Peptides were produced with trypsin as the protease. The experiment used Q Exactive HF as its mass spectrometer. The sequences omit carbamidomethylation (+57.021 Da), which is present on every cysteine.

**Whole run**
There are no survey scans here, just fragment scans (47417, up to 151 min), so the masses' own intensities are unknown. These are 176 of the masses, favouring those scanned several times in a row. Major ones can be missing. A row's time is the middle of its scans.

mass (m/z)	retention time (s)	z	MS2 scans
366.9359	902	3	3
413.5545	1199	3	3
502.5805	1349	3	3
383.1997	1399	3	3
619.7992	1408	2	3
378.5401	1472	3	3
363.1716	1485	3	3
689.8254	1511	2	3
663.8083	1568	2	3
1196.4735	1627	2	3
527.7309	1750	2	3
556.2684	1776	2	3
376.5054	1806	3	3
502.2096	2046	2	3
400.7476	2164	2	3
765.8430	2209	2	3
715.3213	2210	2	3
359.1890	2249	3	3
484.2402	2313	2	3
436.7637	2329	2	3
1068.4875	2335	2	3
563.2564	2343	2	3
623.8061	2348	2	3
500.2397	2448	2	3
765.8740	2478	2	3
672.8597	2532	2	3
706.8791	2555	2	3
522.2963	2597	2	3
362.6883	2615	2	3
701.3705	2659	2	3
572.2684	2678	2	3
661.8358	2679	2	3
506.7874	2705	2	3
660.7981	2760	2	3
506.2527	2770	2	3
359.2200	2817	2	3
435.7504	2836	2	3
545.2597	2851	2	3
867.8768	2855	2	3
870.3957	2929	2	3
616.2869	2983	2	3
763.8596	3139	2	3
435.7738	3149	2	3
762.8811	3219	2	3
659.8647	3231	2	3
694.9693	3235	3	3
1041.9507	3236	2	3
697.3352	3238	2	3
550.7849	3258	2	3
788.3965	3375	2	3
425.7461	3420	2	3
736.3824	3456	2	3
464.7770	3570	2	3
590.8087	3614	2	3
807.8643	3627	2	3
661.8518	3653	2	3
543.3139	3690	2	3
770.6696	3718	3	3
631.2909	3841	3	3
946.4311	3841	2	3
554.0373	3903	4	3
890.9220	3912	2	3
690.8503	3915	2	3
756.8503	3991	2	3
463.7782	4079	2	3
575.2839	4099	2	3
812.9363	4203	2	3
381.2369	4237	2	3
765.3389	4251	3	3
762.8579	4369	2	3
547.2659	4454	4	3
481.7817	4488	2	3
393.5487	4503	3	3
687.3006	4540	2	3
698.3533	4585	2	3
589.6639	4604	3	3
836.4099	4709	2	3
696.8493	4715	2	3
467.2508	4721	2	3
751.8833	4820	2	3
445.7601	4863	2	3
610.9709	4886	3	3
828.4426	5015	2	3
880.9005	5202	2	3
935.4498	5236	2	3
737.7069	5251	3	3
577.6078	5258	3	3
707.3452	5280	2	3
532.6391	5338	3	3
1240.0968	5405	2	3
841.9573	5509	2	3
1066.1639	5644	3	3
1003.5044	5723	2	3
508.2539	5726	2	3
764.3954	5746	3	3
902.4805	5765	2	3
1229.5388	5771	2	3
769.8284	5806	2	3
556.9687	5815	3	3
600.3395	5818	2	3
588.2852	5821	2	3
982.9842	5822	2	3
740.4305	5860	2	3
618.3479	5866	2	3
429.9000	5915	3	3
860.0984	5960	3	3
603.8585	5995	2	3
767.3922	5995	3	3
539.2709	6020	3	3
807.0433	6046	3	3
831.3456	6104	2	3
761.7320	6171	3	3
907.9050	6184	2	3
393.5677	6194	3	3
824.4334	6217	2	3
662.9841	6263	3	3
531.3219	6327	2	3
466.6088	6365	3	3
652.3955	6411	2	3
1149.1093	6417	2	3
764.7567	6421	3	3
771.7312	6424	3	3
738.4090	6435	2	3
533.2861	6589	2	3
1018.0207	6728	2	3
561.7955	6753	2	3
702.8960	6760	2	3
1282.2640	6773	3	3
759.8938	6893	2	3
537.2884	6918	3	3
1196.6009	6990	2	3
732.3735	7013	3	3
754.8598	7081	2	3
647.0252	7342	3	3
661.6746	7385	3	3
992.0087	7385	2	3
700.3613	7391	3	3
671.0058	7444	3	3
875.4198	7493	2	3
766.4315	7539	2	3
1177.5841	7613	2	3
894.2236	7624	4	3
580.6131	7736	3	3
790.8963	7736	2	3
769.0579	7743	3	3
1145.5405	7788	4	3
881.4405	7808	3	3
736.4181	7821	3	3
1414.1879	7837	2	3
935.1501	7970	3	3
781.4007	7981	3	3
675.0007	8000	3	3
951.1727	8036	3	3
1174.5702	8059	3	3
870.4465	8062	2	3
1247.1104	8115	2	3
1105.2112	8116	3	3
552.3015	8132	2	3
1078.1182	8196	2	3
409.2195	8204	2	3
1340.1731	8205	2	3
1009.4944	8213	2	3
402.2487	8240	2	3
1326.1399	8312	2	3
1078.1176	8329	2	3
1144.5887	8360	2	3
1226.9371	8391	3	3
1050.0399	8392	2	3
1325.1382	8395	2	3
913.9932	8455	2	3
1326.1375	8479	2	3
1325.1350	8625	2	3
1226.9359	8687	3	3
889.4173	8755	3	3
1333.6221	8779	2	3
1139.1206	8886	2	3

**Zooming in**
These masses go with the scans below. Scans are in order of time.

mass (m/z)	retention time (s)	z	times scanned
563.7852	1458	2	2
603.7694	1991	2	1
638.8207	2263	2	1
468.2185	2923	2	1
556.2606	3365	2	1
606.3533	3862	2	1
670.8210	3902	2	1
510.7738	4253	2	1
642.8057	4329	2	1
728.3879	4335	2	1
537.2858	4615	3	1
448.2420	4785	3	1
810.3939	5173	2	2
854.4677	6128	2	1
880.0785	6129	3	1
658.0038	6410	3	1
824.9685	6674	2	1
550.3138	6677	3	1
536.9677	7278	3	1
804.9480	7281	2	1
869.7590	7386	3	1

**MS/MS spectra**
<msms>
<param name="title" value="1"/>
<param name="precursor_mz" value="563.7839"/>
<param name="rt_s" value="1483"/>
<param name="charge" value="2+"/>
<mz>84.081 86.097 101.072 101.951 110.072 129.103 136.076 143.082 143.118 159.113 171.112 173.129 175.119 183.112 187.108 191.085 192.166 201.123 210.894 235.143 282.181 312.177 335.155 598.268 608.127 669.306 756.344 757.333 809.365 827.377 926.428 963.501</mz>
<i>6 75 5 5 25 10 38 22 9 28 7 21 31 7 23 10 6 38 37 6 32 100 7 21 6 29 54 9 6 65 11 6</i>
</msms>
Match: ISVASAGNDHR
Estimated confidence: 99%
Peak annotations: y1+ at 175.119, y2+ at 312.177, y5+ at 598.268, y6+ at 669.306, y6++ at 335.155, y7+ at 756.344, y8+ at 827.377, b2+ at 201.123, y8-H2O+ at 809.365, b2-H2O+ at 183.112, b3-H2O+ at 282.181, a2+ at 173.129, internal VA-CO at 143.118, internal SV-CO at 159.113, internal VA at 171.112, internal SV at 187.108, Imm-L/I at 86.097, Imm-H at 110.072

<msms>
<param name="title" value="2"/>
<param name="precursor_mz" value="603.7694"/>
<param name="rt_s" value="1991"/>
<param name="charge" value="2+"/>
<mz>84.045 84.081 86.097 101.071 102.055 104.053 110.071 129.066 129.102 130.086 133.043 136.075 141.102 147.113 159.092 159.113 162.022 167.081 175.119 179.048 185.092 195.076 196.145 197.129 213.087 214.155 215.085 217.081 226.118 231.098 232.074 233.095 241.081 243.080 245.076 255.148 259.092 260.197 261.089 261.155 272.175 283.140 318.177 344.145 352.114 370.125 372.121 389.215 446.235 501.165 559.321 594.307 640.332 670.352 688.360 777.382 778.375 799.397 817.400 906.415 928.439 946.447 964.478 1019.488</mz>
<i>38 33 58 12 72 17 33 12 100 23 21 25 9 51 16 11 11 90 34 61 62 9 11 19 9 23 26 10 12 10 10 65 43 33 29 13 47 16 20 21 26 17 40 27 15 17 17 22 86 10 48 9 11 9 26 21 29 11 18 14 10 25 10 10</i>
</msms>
Match: EMEEELGAGNK
Estimated confidence: 99%
Peak annotations: y1+ at 147.113, y2+ at 261.155, y3+ at 318.177, y4+ at 389.215, y5+ at 446.235, y6+ at 559.321, y7+ at 688.360, y8+ at 817.400, y9+ at 946.447, b2+ at 261.089, y1-H2O+ at 129.102, y1-NH3+ at 130.086, y7-H2O+ at 670.352, y8-H2O+ at 799.397, y9-H2O+ at 928.439, b2-H2O+ at 243.080, b3-H2O+ at 372.121, b4-H2O+ at 501.165, a1+ at 102.055, a2+ at 233.095, Imm-E-H2O at 84.045, Imm-K-NH3 at 84.081, Imm-L/I at 86.097, Imm-M at 104.053

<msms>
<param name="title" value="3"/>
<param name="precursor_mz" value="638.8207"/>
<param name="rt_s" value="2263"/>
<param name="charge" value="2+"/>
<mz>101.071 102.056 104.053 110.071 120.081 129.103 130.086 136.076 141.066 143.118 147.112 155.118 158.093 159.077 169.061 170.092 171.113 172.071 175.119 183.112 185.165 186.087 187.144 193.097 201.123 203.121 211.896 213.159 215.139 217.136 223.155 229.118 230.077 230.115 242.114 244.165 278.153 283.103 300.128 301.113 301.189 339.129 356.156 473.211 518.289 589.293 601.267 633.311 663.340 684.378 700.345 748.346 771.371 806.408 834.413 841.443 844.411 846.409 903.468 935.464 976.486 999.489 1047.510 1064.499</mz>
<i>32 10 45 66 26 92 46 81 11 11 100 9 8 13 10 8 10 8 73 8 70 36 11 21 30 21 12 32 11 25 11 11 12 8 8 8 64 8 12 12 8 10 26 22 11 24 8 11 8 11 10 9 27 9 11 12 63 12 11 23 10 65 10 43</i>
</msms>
Match: SRNDQVALDMK
Estimated confidence: 85%
Peak annotations: y1+ at 147.112, y2+ at 278.153, b4+ at 473.211, b5+ at 601.267, b6+ at 700.345, b7+ at 771.371, b9+ at 999.489, y1-H2O+ at 129.103, y1-NH3+ at 130.086, Imm-Q at 101.071, Imm-M at 104.053

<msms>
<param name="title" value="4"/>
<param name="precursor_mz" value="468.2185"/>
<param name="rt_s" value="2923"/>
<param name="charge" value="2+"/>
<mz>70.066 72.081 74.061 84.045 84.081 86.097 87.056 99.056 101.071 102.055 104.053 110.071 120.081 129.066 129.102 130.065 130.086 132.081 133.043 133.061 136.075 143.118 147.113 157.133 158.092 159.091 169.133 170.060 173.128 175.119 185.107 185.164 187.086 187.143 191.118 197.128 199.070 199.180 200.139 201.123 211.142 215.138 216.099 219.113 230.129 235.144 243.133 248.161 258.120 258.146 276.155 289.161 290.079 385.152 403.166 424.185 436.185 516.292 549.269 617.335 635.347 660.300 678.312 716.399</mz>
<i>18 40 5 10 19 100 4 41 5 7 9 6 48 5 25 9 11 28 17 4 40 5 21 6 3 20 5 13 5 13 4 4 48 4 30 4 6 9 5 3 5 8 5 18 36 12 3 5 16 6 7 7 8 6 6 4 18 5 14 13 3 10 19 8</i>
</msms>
Match: AWEICEK
Estimated confidence: 45%
Alternatives: AWELCEK, probability 45%
Leucine and isoleucine cannot be told apart here.
Peak annotations under the best match: y1+ at 147.113, y2+ at 276.155, y3+ at 436.185, y4+ at 549.269, y5+ at 678.312, b2+ at 258.120, y1-H2O+ at 129.102, y1-NH3+ at 130.086, y2-H2O+ at 258.146, y5-H2O+ at 660.300, y6-NH3++ at 424.185, a2+ at 230.129, internal EIC-H2O at 385.152, internal EIC at 403.166, Imm-E-H2O at 84.045, Imm-K-NH3 at 84.081, Imm-L/I at 86.097, Imm-E at 102.055, Imm-C(cam) at 133.043, Imm-W at 159.091

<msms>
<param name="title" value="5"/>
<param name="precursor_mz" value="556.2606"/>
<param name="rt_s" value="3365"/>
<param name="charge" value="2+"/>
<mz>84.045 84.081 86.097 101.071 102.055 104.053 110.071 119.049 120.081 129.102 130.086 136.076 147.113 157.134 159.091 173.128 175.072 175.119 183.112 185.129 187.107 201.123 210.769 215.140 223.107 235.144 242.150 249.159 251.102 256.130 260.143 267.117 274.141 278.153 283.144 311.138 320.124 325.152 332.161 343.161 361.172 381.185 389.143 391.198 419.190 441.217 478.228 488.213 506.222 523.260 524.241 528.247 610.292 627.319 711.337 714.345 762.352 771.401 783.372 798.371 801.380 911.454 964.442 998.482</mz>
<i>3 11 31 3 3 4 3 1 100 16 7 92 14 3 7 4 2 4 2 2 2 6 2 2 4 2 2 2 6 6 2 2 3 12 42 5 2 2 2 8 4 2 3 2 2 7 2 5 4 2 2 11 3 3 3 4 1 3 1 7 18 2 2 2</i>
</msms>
Match: FYSSVSYMK
Estimated confidence: 99%
Peak annotations: y1+ at 147.113, y2+ at 278.153, y3+ at 441.217, y4+ at 528.247, y5+ at 627.319, y6+ at 714.345, y7+ at 801.380, y8+ at 964.442, b2+ at 311.138, y1-H2O+ at 129.102, y1-NH3+ at 130.086, y2-H2O+ at 260.143, y5-NH3+ at 610.292, y7-H2O+ at 783.372, a2+ at 283.144, internal SS at 175.072, internal SV at 187.107, internal YS-CO at 223.107, internal YS at 251.102, internal SSV-H2O at 256.130, internal SSV at 274.141, internal SSVS at 361.172, Imm-K-NH3 at 84.081, Imm-M at 104.053, Imm-F at 120.081, Imm-Y at 136.076

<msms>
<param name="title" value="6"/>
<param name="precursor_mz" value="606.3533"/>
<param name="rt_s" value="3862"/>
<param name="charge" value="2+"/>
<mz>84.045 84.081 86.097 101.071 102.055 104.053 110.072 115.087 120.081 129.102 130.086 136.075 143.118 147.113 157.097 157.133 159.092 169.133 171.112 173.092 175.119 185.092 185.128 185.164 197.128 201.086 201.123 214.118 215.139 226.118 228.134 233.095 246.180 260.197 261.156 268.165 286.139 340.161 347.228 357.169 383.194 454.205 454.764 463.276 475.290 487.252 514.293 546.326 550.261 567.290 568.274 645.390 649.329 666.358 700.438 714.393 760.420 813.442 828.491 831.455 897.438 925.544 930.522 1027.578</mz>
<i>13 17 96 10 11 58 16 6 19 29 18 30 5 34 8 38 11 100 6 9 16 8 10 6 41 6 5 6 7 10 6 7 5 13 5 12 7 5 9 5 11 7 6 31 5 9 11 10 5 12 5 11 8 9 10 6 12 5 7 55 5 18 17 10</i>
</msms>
Match: AIPVADVAQTVK
Estimated confidence: 99%
Peak annotations: y1+ at 147.113, y2+ at 246.180, y3+ at 347.228, y4+ at 475.290, y5+ at 546.326, y6+ at 645.390, y7+ at 760.420, y8+ at 831.455, y9+ at 930.522, y10+ at 1027.578, y10++ at 514.293, b2+ at 185.128, y1-H2O+ at 129.102, y1-NH3+ at 130.086, y8-H2O+ at 813.442, a2+ at 157.133, internal PVA at 268.165, internal VAD at 286.139, internal PVAD at 383.194, Imm-Q-NH3 at 84.045, Imm-K-NH3 at 84.081, Imm-L/I at 86.097, Imm-Q at 101.071

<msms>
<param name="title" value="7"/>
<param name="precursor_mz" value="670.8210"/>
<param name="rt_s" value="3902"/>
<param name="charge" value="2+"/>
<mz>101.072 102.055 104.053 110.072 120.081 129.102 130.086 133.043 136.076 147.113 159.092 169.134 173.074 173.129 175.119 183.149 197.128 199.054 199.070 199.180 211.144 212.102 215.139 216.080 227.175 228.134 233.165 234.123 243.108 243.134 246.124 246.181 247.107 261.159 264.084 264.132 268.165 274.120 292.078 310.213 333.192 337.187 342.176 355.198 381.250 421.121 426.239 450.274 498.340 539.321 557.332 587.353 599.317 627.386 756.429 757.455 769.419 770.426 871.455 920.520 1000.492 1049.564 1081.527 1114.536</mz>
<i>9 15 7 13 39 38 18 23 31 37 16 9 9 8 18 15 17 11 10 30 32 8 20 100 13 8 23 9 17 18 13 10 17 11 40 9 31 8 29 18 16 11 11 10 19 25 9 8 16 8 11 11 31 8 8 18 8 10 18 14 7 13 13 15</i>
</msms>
Match: CMEYGINQVVK
Estimated confidence: 99%
Peak annotations: y1+ at 147.113, y2+ at 246.181, y5+ at 587.353, y7+ at 757.455, y8+ at 920.520, y9+ at 1049.564, b2+ at 292.078, b3+ at 421.121, y1-H2O+ at 129.102, y1-NH3+ at 130.086, a1+ at 133.043, a2+ at 264.084, internal NQV at 342.176, Imm-Q at 101.072, Imm-E at 102.055, Imm-M at 104.053, Imm-Y at 136.076

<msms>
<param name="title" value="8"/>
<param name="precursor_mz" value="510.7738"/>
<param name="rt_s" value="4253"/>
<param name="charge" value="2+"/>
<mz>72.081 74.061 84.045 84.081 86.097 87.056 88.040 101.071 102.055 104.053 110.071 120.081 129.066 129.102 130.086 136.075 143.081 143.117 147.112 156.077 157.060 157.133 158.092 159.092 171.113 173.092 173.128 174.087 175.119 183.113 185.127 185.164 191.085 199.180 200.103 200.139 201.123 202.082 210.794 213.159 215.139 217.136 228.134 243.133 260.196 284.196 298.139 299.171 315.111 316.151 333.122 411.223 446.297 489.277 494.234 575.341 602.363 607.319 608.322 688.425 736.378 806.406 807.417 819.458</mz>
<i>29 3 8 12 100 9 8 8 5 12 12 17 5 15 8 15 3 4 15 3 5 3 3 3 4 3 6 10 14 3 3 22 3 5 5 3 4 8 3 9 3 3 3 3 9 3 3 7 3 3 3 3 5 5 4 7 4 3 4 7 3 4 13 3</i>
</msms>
Match: NSMIESVLK
Estimated confidence: 99%
Peak annotations: y1+ at 147.112, y2+ at 260.196, y4+ at 446.297, y5+ at 575.341, y6+ at 688.425, y7+ at 819.458, b2+ at 202.082, b3+ at 333.122, y1-H2O+ at 129.102, y1-NH3+ at 130.086, y4-NH3++ at 215.139, b3-H2O+ at 315.111, a1+ at 87.056, a2+ at 174.087, internal VL-CO at 185.164, internal VL at 213.159, internal IE at 243.133, internal ESV-H2O at 298.139, internal ESV at 316.151, Imm-V at 72.081, Imm-E-H2O at 84.045, Imm-K-NH3 at 84.081, Imm-L/I at 86.097, Imm-E at 102.055, Imm-M at 104.053

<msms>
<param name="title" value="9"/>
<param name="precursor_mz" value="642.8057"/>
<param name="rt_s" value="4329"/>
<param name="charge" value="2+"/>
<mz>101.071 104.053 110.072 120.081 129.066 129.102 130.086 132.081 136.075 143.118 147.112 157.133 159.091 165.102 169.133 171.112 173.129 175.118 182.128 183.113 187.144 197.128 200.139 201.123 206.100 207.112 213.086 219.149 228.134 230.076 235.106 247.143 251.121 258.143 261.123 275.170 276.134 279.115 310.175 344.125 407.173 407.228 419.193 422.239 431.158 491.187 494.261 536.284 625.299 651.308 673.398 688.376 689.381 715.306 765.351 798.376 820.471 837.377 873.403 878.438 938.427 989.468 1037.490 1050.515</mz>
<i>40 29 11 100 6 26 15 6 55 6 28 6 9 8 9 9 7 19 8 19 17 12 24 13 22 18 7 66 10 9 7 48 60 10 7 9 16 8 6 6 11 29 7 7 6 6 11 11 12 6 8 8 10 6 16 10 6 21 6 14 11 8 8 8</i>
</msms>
Match: MFQINDNFQK
Estimated confidence: 99%
Peak annotations: y1+ at 147.112, y2+ at 275.170, y3+ at 422.239, y4+ at 536.284, y5+ at 651.308, y6+ at 765.351, y7+ at 878.438, b2+ at 279.115, b3+ at 407.173, y1-H2O+ at 129.102, y1-NH3+ at 130.086, y2-NH3+ at 258.143, y8-NH3+ at 989.468, a2+ at 251.121, internal NDNF at 491.187, Imm-Q at 101.071, Imm-M at 104.053, Imm-F at 120.081

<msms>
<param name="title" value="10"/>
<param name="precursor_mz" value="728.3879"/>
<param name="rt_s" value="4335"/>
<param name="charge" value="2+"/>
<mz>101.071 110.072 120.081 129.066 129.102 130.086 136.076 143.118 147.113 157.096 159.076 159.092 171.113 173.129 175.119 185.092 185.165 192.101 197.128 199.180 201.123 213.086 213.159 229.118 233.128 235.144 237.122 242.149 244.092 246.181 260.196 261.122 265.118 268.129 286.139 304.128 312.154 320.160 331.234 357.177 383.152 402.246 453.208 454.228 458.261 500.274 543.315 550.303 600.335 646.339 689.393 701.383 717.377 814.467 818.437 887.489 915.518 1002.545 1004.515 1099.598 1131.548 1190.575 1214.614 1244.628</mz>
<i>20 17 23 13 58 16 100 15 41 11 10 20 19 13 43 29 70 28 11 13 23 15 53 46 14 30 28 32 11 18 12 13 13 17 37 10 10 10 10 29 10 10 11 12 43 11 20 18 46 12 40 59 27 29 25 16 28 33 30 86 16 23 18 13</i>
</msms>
Match: AGIDPSTLTGPDAIK
Estimated confidence: 99%
Peak annotations: y1+ at 147.113, y2+ at 260.196, y3+ at 331.234, y5+ at 543.315, y6+ at 600.335, y7+ at 701.383, y8+ at 814.467, y9+ at 915.518, y9++ at 458.261, y10+ at 1002.545, y11+ at 1099.598, y11++ at 550.303, b2+ at 129.066, b3+ at 242.149, b4+ at 357.177, b5+ at 454.228, y1-H2O+ at 129.102, y1-NH3+ at 130.086, a2+ at 101.071, internal GID at 286.139, internal PSTLT at 500.274

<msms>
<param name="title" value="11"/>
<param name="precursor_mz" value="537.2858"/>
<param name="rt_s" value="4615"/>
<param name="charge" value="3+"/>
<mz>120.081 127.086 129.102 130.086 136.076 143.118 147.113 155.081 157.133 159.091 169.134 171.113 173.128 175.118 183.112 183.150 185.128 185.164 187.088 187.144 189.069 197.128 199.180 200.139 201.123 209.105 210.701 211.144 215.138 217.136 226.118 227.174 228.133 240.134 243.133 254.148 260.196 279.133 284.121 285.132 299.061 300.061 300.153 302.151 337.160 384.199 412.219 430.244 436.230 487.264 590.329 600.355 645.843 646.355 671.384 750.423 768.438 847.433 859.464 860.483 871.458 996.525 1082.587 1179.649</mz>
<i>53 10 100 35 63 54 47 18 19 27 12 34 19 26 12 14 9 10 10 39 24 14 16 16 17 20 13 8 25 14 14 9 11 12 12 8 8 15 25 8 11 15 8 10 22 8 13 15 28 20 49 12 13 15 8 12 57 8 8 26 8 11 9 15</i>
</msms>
Match: MGEPIGEKPALGPWK
Estimated confidence: 80%
Alternatives: MGEIPGEKPALGPWK, probability 20%
The order of two neighbouring residues is in doubt.
Peak annotations under the best match: y1+ at 147.113, y3+ at 430.244, y4+ at 487.264, y5+ at 600.355, y6+ at 671.384, y7+ at 768.438, y10+ at 1082.587, b2+ at 189.069, y1-H2O+ at 129.102, y1-NH3+ at 130.086, Imm-W at 159.091

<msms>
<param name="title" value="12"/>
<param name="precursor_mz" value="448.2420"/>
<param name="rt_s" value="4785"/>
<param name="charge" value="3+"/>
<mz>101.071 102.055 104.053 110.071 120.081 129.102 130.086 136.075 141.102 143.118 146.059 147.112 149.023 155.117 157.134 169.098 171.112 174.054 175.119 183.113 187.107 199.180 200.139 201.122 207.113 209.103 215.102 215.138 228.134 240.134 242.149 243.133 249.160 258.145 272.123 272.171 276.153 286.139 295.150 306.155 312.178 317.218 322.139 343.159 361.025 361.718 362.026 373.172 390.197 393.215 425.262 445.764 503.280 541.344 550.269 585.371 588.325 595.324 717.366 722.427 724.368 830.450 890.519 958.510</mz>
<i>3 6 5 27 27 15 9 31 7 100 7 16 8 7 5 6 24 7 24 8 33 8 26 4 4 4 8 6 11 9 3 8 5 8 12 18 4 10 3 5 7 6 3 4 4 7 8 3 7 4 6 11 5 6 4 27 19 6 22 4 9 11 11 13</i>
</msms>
Match: none found

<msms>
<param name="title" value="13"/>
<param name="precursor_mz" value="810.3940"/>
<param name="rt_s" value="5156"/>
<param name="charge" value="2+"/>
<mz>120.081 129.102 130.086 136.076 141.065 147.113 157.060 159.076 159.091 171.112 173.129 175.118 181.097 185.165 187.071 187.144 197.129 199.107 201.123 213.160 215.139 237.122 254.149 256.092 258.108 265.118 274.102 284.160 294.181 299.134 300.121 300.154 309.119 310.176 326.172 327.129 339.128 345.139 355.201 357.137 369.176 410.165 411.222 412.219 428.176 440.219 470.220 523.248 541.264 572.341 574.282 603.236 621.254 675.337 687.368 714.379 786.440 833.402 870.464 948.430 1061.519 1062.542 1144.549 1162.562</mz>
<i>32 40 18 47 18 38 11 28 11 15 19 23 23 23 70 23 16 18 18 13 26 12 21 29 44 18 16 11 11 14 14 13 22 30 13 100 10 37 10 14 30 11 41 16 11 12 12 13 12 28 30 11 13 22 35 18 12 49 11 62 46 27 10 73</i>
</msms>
Match: ADASITIDGTTYTYK
Estimated confidence: 99%
Peak annotations: y1+ at 147.113, y2+ at 310.176, y3+ at 411.222, y4+ at 574.282, y5+ at 675.337, y7+ at 833.402, y8+ at 948.430, y9+ at 1061.519, y10+ at 1162.562, b2+ at 187.071, b3+ at 258.108, b4+ at 345.139, y1-H2O+ at 129.102, y1-NH3+ at 130.086, y10-H2O+ at 1144.549, b4-H2O+ at 327.129, b6-H2O+ at 541.264, a2+ at 159.076, internal SI-CO at 173.129, internal IT-CO at 187.144, internal IT-H2O at 197.129, internal SI at 201.123, internal IT at 215.139, internal TY-CO at 237.122, internal DAS-H2O at 256.092, internal TY at 265.118, internal DAS at 274.102, Imm-Y at 136.076

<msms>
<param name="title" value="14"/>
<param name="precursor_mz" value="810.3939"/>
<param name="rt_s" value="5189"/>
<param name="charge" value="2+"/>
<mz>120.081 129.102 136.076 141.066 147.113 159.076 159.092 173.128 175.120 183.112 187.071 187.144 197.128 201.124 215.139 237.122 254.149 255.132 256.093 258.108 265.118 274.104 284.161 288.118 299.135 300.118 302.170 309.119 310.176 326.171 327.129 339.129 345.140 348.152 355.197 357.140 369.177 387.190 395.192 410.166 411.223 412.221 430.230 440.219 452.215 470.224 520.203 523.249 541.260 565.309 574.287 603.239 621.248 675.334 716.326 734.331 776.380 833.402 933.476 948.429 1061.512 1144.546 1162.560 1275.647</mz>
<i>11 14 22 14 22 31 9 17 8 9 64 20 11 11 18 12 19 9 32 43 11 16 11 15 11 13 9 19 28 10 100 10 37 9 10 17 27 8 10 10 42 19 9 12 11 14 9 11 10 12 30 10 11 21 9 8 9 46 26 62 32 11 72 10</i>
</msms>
The same precursor as scan 13. Shared peaks include that scan's y2+, y3+, y4+, y5+, y7+, y8+, y9+ and y10+.
Match: ADASITIDGTTYTYK
Estimated confidence: 99%
Peak annotations: y1+ at 147.113, y2+ at 310.176, y3+ at 411.223, y4+ at 574.287, y5+ at 675.334, y6+ at 776.380, y7+ at 833.402, y8+ at 948.429, y9+ at 1061.512, y10+ at 1162.560, y11+ at 1275.647, b2+ at 187.071, b3+ at 258.108, b4+ at 345.140, y1-H2O+ at 129.102, y10-H2O+ at 1144.546, b4-H2O+ at 327.129, b6-H2O+ at 541.260, a2+ at 159.076, internal SI-CO at 173.128, internal SI-H2O at 183.112, internal IT-CO at 187.144, internal IT-H2O at 197.128, internal SI at 201.124, internal IT at 215.139, internal TY-CO at 237.122, internal DAS-H2O at 256.093, internal TY at 265.118, internal DAS at 274.104, internal SIT-H2O at 284.161, internal SIT at 302.170, internal DASI at 387.190, Imm-Y at 136.076

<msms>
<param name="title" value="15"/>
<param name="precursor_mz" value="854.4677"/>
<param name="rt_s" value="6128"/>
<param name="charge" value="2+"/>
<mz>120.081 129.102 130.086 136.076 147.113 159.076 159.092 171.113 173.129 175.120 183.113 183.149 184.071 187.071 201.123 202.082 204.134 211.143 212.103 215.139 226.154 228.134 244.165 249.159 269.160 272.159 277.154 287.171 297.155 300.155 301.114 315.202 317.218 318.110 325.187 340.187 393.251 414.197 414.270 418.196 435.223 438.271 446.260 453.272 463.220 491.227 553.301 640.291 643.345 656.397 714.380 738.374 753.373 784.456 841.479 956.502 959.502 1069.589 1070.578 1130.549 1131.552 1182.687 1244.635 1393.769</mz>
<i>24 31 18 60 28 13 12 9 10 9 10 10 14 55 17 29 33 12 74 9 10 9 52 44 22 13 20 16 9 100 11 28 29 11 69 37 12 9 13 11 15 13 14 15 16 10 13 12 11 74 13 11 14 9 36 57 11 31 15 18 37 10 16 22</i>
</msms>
Match: GGSLPNLIDGGAPLEIGK
Estimated confidence: 99%
Peak annotations: y1+ at 147.113, y2+ at 204.134, y3+ at 317.218, y4+ at 446.260, y6+ at 656.397, y8+ at 784.456, y9+ at 841.479, y10+ at 956.502, y11+ at 1069.589, y14+ at 1393.769, b3+ at 202.082, y1-H2O+ at 129.102, y1-NH3+ at 130.086, b3-H2O+ at 184.071, b4-H2O+ at 297.155, internal EIG at 300.155, internal DGGA at 301.114, internal LPN at 325.187, internal PLE at 340.187, internal LPNL at 438.271, internal PLEI at 453.272, internal PNLID at 553.301

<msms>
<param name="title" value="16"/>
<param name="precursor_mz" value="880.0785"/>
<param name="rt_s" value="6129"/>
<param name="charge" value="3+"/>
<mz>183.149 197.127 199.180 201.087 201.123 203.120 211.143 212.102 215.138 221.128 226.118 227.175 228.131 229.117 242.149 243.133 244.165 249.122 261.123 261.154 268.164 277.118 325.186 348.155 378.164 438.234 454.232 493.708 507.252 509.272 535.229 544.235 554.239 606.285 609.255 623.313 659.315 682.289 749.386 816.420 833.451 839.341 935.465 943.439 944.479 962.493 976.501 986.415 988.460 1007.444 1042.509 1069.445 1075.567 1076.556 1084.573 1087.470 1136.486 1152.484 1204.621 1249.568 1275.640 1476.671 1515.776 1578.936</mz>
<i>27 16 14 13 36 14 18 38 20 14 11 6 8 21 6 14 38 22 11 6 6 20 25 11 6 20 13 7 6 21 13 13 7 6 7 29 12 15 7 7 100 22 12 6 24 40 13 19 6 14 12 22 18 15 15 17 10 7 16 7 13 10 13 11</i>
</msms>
Match: MVGHEGNNFTFEAEIEPINAGSFK
Estimated confidence: 99%
Peak annotations: y4+ at 438.234, y5+ at 509.272, y6+ at 623.313, y8+ at 833.451, y9+ at 962.493, y10+ at 1075.567, y11+ at 1204.621, b5+ at 554.239, b8+ at 839.341, b9+ at 986.415, b9++ at 493.708, b10+ at 1087.470, b10++ at 544.235, b12++ at 682.289, y6-NH3+ at 606.285, y8-NH3+ at 816.420, y9-H2O+ at 944.479, b10-H2O+ at 1069.445, b10-H2O++ at 535.229, b11-NH3++ at 609.255, a2+ at 203.120, internal PI-CO at 183.149, internal EA at 201.087, internal PI at 211.143, internal EI-CO at 215.138, internal FT-CO at 221.128, internal EI at 243.133, internal FT at 249.122, internal FE at 277.118, internal PIN at 325.186, internal FEA at 348.155, internal TFE at 378.164, internal EPIN at 454.232

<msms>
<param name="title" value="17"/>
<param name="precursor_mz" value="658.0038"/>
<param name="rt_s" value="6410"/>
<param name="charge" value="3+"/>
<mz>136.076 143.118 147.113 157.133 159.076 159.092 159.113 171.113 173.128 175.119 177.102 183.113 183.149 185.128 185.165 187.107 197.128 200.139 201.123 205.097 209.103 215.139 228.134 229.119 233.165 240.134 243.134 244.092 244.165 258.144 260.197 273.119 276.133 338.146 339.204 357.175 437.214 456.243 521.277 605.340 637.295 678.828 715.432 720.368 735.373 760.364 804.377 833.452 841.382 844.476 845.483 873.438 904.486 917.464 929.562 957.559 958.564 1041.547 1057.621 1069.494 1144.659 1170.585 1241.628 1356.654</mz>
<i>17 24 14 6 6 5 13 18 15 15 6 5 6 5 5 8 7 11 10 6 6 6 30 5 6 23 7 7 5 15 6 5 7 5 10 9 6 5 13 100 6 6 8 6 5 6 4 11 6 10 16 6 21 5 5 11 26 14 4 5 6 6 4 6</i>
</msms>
Match: GGIAGFIDAEHALDPVYAR
Estimated confidence: 99%
Peak annotations: y1+ at 175.119, y5+ at 605.340, y6+ at 720.368, y7+ at 833.452, y8+ at 904.486, y9+ at 1041.547, y9++ at 521.277, y10+ at 1170.585, y11+ at 1241.628, y12+ at 1356.654, y12++ at 678.828, y13++ at 735.373, b3+ at 228.134, a3+ at 200.139, internal AGF at 276.133, internal AEH at 338.146, internal HALD at 437.214, Imm-Y at 136.076

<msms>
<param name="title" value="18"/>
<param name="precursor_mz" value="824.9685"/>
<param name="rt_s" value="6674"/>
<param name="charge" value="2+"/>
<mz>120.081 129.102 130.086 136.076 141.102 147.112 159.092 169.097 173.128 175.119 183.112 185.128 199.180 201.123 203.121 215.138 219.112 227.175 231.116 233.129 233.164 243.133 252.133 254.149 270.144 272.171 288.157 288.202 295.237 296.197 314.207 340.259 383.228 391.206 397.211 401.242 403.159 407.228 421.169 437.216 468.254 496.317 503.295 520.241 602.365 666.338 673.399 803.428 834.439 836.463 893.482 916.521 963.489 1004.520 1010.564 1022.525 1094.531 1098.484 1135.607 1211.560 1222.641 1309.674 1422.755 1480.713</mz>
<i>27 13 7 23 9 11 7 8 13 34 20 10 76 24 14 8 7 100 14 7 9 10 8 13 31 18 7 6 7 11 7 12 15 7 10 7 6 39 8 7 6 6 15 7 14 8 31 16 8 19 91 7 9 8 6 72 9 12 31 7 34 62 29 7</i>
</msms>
Match: ILLSSLEGYAVNTIR
Estimated confidence: 99%
Peak annotations: y1+ at 175.119, y2+ at 288.202, y4+ at 503.295, y5+ at 602.365, y6+ at 673.399, y7+ at 836.463, y8+ at 893.482, y9+ at 1022.525, y10+ at 1135.607, y11+ at 1222.641, y12+ at 1309.674, y13+ at 1422.755, b2+ at 227.175, b3+ at 340.259, y9-H2O+ at 1004.520, b5-H2O+ at 496.317, a2+ at 199.180, internal LS-CO at 173.128, internal LS-H2O at 183.112, internal LS at 201.123, internal TI at 215.138, internal LE at 243.133, internal LSS-H2O at 270.144, internal LSS at 288.157, internal LLS-H2O at 296.197, internal LLS at 314.207, internal LLSS at 401.242, internal EGYA at 421.169, Imm-Y at 136.076

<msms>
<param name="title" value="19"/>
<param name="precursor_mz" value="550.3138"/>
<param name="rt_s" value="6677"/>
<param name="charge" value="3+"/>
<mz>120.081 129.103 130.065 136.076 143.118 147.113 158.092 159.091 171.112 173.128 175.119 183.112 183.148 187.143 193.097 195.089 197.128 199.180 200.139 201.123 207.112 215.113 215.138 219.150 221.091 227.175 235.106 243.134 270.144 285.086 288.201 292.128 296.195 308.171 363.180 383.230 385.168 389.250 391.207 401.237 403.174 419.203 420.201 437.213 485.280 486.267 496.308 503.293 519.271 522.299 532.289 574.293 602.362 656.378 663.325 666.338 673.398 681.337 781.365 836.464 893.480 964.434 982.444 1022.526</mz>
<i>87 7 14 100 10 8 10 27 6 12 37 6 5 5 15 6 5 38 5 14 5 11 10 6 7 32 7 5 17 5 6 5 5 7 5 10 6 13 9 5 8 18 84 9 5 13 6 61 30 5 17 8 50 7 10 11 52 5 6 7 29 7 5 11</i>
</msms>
Same neutral mass as scan 18, in a different charge state and at about the same time. Recurring here: that scan's y1+, y2+, y4+, y5+, y6+, y7+, y8+ and y9+.
Match: ILLSSLEGYAVNTIR
Estimated confidence: 99%
Peak annotations: y1+ at 175.119, y2+ at 288.201, y3+ at 389.250, y4+ at 503.293, y5+ at 602.362, y6+ at 673.398, y7+ at 836.464, y8+ at 893.480, y9+ at 1022.526, b2+ at 227.175, y1-NH3+ at 158.092, y4-H2O+ at 485.280, y4-NH3+ at 486.267, y6-NH3+ at 656.378, b5-H2O+ at 496.308, a2+ at 199.180, internal AV-CO at 143.118, internal AV at 171.112, internal LS-CO at 173.128, internal LS-H2O at 183.112, internal TI-CO at 187.143, internal GY-CO at 193.097, internal TI-H2O at 197.128, internal LS at 201.123, internal YA-CO at 207.112, internal TI at 215.138, internal GY at 221.091, internal YA at 235.106, internal LE at 243.134, internal GYA at 292.128, internal LLSS at 401.237, Imm-Y at 136.076

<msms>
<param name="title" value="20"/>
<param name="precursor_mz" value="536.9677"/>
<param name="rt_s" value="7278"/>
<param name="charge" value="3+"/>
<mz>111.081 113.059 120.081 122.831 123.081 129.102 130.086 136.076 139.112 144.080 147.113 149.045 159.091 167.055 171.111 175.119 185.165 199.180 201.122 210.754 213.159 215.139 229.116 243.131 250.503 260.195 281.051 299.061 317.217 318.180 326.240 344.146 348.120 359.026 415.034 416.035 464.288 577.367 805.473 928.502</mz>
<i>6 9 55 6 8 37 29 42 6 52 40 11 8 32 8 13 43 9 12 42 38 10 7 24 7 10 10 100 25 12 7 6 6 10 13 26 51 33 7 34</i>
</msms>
Match: VLLEYADDIIFGLK
Estimated confidence: 99%
Peak annotations: y1+ at 147.113, y2+ at 260.195, y3+ at 317.217, y4+ at 464.288, y5+ at 577.367, y7+ at 805.473, b2+ at 213.159, b3+ at 326.240, y1-H2O+ at 129.102, y1-NH3+ at 130.086, a2+ at 185.165, internal GL at 171.111, internal DI-CO at 201.122, internal LE-CO at 215.139, internal DI at 229.116, internal LE at 243.131, internal IFG at 318.180, internal DDI at 344.146, Imm-F at 120.081, Imm-Y at 136.076

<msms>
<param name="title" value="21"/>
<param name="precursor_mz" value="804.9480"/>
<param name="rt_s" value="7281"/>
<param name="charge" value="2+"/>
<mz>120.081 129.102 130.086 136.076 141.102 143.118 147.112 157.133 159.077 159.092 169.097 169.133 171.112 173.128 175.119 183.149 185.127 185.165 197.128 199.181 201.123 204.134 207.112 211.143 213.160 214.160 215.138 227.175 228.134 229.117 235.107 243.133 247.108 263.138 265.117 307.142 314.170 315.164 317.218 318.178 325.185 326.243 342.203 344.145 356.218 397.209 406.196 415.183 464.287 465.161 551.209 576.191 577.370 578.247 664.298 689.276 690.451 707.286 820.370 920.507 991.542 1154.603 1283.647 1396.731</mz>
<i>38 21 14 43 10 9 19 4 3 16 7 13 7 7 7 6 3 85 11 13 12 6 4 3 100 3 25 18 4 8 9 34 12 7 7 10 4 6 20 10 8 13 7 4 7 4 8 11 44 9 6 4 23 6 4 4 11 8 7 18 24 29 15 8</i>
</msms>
Same neutral mass as scan 20, at another charge and at about the same time. Recurring here: scan 20's b2+, b3+, y1+, y3+, y4+ and y5+.
Match: VLLEYADDIIFGLK
Estimated confidence: 99%
Peak annotations: y1+ at 147.112, y3+ at 317.218, y4+ at 464.287, y5+ at 577.370, y6+ at 690.451, y8+ at 920.507, y9+ at 991.542, y10+ at 1154.603, y11+ at 1283.647, y12+ at 1396.731, b2+ at 213.160, b3+ at 326.243, y1-H2O+ at 129.102, y1-NH3+ at 130.086, a2+ at 185.165, internal GL-CO at 143.118, internal GL at 171.112, internal LL-CO at 199.181, internal DI-CO at 201.123, internal YA-CO at 207.112, internal LE-CO at 215.138, internal LL at 227.175, internal DI at 229.117, internal YA at 235.107, internal LE at 243.133, internal IFG at 318.178, internal DII at 342.203, internal DDI at 344.145, internal LLE at 356.218, internal LEY at 406.196, internal ADDI at 415.183, internal YADD at 465.161, Imm-F at 120.081, Imm-Y at 136.076

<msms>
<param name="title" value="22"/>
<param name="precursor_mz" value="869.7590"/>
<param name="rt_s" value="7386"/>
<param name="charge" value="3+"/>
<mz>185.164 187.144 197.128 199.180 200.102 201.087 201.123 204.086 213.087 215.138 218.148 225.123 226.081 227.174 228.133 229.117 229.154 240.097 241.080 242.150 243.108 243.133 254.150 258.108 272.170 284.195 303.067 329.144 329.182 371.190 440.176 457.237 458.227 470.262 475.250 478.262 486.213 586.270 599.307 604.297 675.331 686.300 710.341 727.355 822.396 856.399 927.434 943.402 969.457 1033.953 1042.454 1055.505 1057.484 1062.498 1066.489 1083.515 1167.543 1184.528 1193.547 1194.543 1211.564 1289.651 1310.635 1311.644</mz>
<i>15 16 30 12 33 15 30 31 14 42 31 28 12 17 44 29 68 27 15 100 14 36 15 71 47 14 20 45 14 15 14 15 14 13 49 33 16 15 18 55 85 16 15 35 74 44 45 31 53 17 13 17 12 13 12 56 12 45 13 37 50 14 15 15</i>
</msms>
Match: LQLDEQEAQELVQNFFAEQEAK
Estimated confidence: 99%
Peak annotations: y2+ at 218.148, y4+ at 475.250, y5+ at 604.297, y6+ at 675.331, y7+ at 822.396, y8+ at 969.457, y9+ at 1083.515, y10+ at 1211.564, y11+ at 1310.635, b2+ at 242.150, b4+ at 470.262, b5+ at 599.307, b6+ at 727.355, b7+ at 856.399, b8+ at 927.434, b9+ at 1055.505, b10+ at 1184.528, y2-NH3+ at 201.123, y3-H2O+ at 329.182, y4-H2O+ at 457.237, y4-NH3+ at 458.227, y9-NH3+ at 1066.489, y10-H2O+ at 1193.547, y10-NH3+ at 1194.543, b2-NH3+ at 225.123, b6-NH3+ at 710.341, internal AQ at 200.102, internal EA at 201.087, internal EL-CO at 215.138, internal VQ at 228.133, internal LD at 229.117, internal EQ-H2O at 240.097, internal QN at 243.108, internal EL at 243.133, internal EQ at 258.108, internal QEA at 329.144, internal QEL at 371.190, y11+ M+1 at 1311.644

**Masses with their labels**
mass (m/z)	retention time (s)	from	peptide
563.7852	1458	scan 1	ISVASAGNDHR
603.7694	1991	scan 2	EMEEELGAGNK
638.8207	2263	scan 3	SRNDQVALDMK
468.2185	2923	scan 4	AWEICEK (I or L uncertain)
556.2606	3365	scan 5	FYSSVSYMK
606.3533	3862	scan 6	AIPVADVAQTVK
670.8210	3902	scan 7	CMEYGINQVVK
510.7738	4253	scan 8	NSMIESVLK
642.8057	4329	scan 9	MFQINDNFQK
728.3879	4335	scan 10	AGIDPSTLTGPDAIK
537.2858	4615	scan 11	MGEPIGEKPALGPWK (uncertain)
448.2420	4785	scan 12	unassigned
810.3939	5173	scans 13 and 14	ADASITIDGTTYTYK
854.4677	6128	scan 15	GGSLPNLIDGGAPLEIGK
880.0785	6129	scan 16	MVGHEGNNFTFEAEIEPINAGSFK
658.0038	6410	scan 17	GGIAGFIDAEHALDPVYAR
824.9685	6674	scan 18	ILLSSLEGYAVNTIR
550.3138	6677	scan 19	ILLSSLEGYAVNTIR
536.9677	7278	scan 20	VLLEYADDIIFGLK
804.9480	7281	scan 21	VLLEYADDIIFGLK
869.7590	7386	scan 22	LQLDEQEAQELVQNFFAEQEAK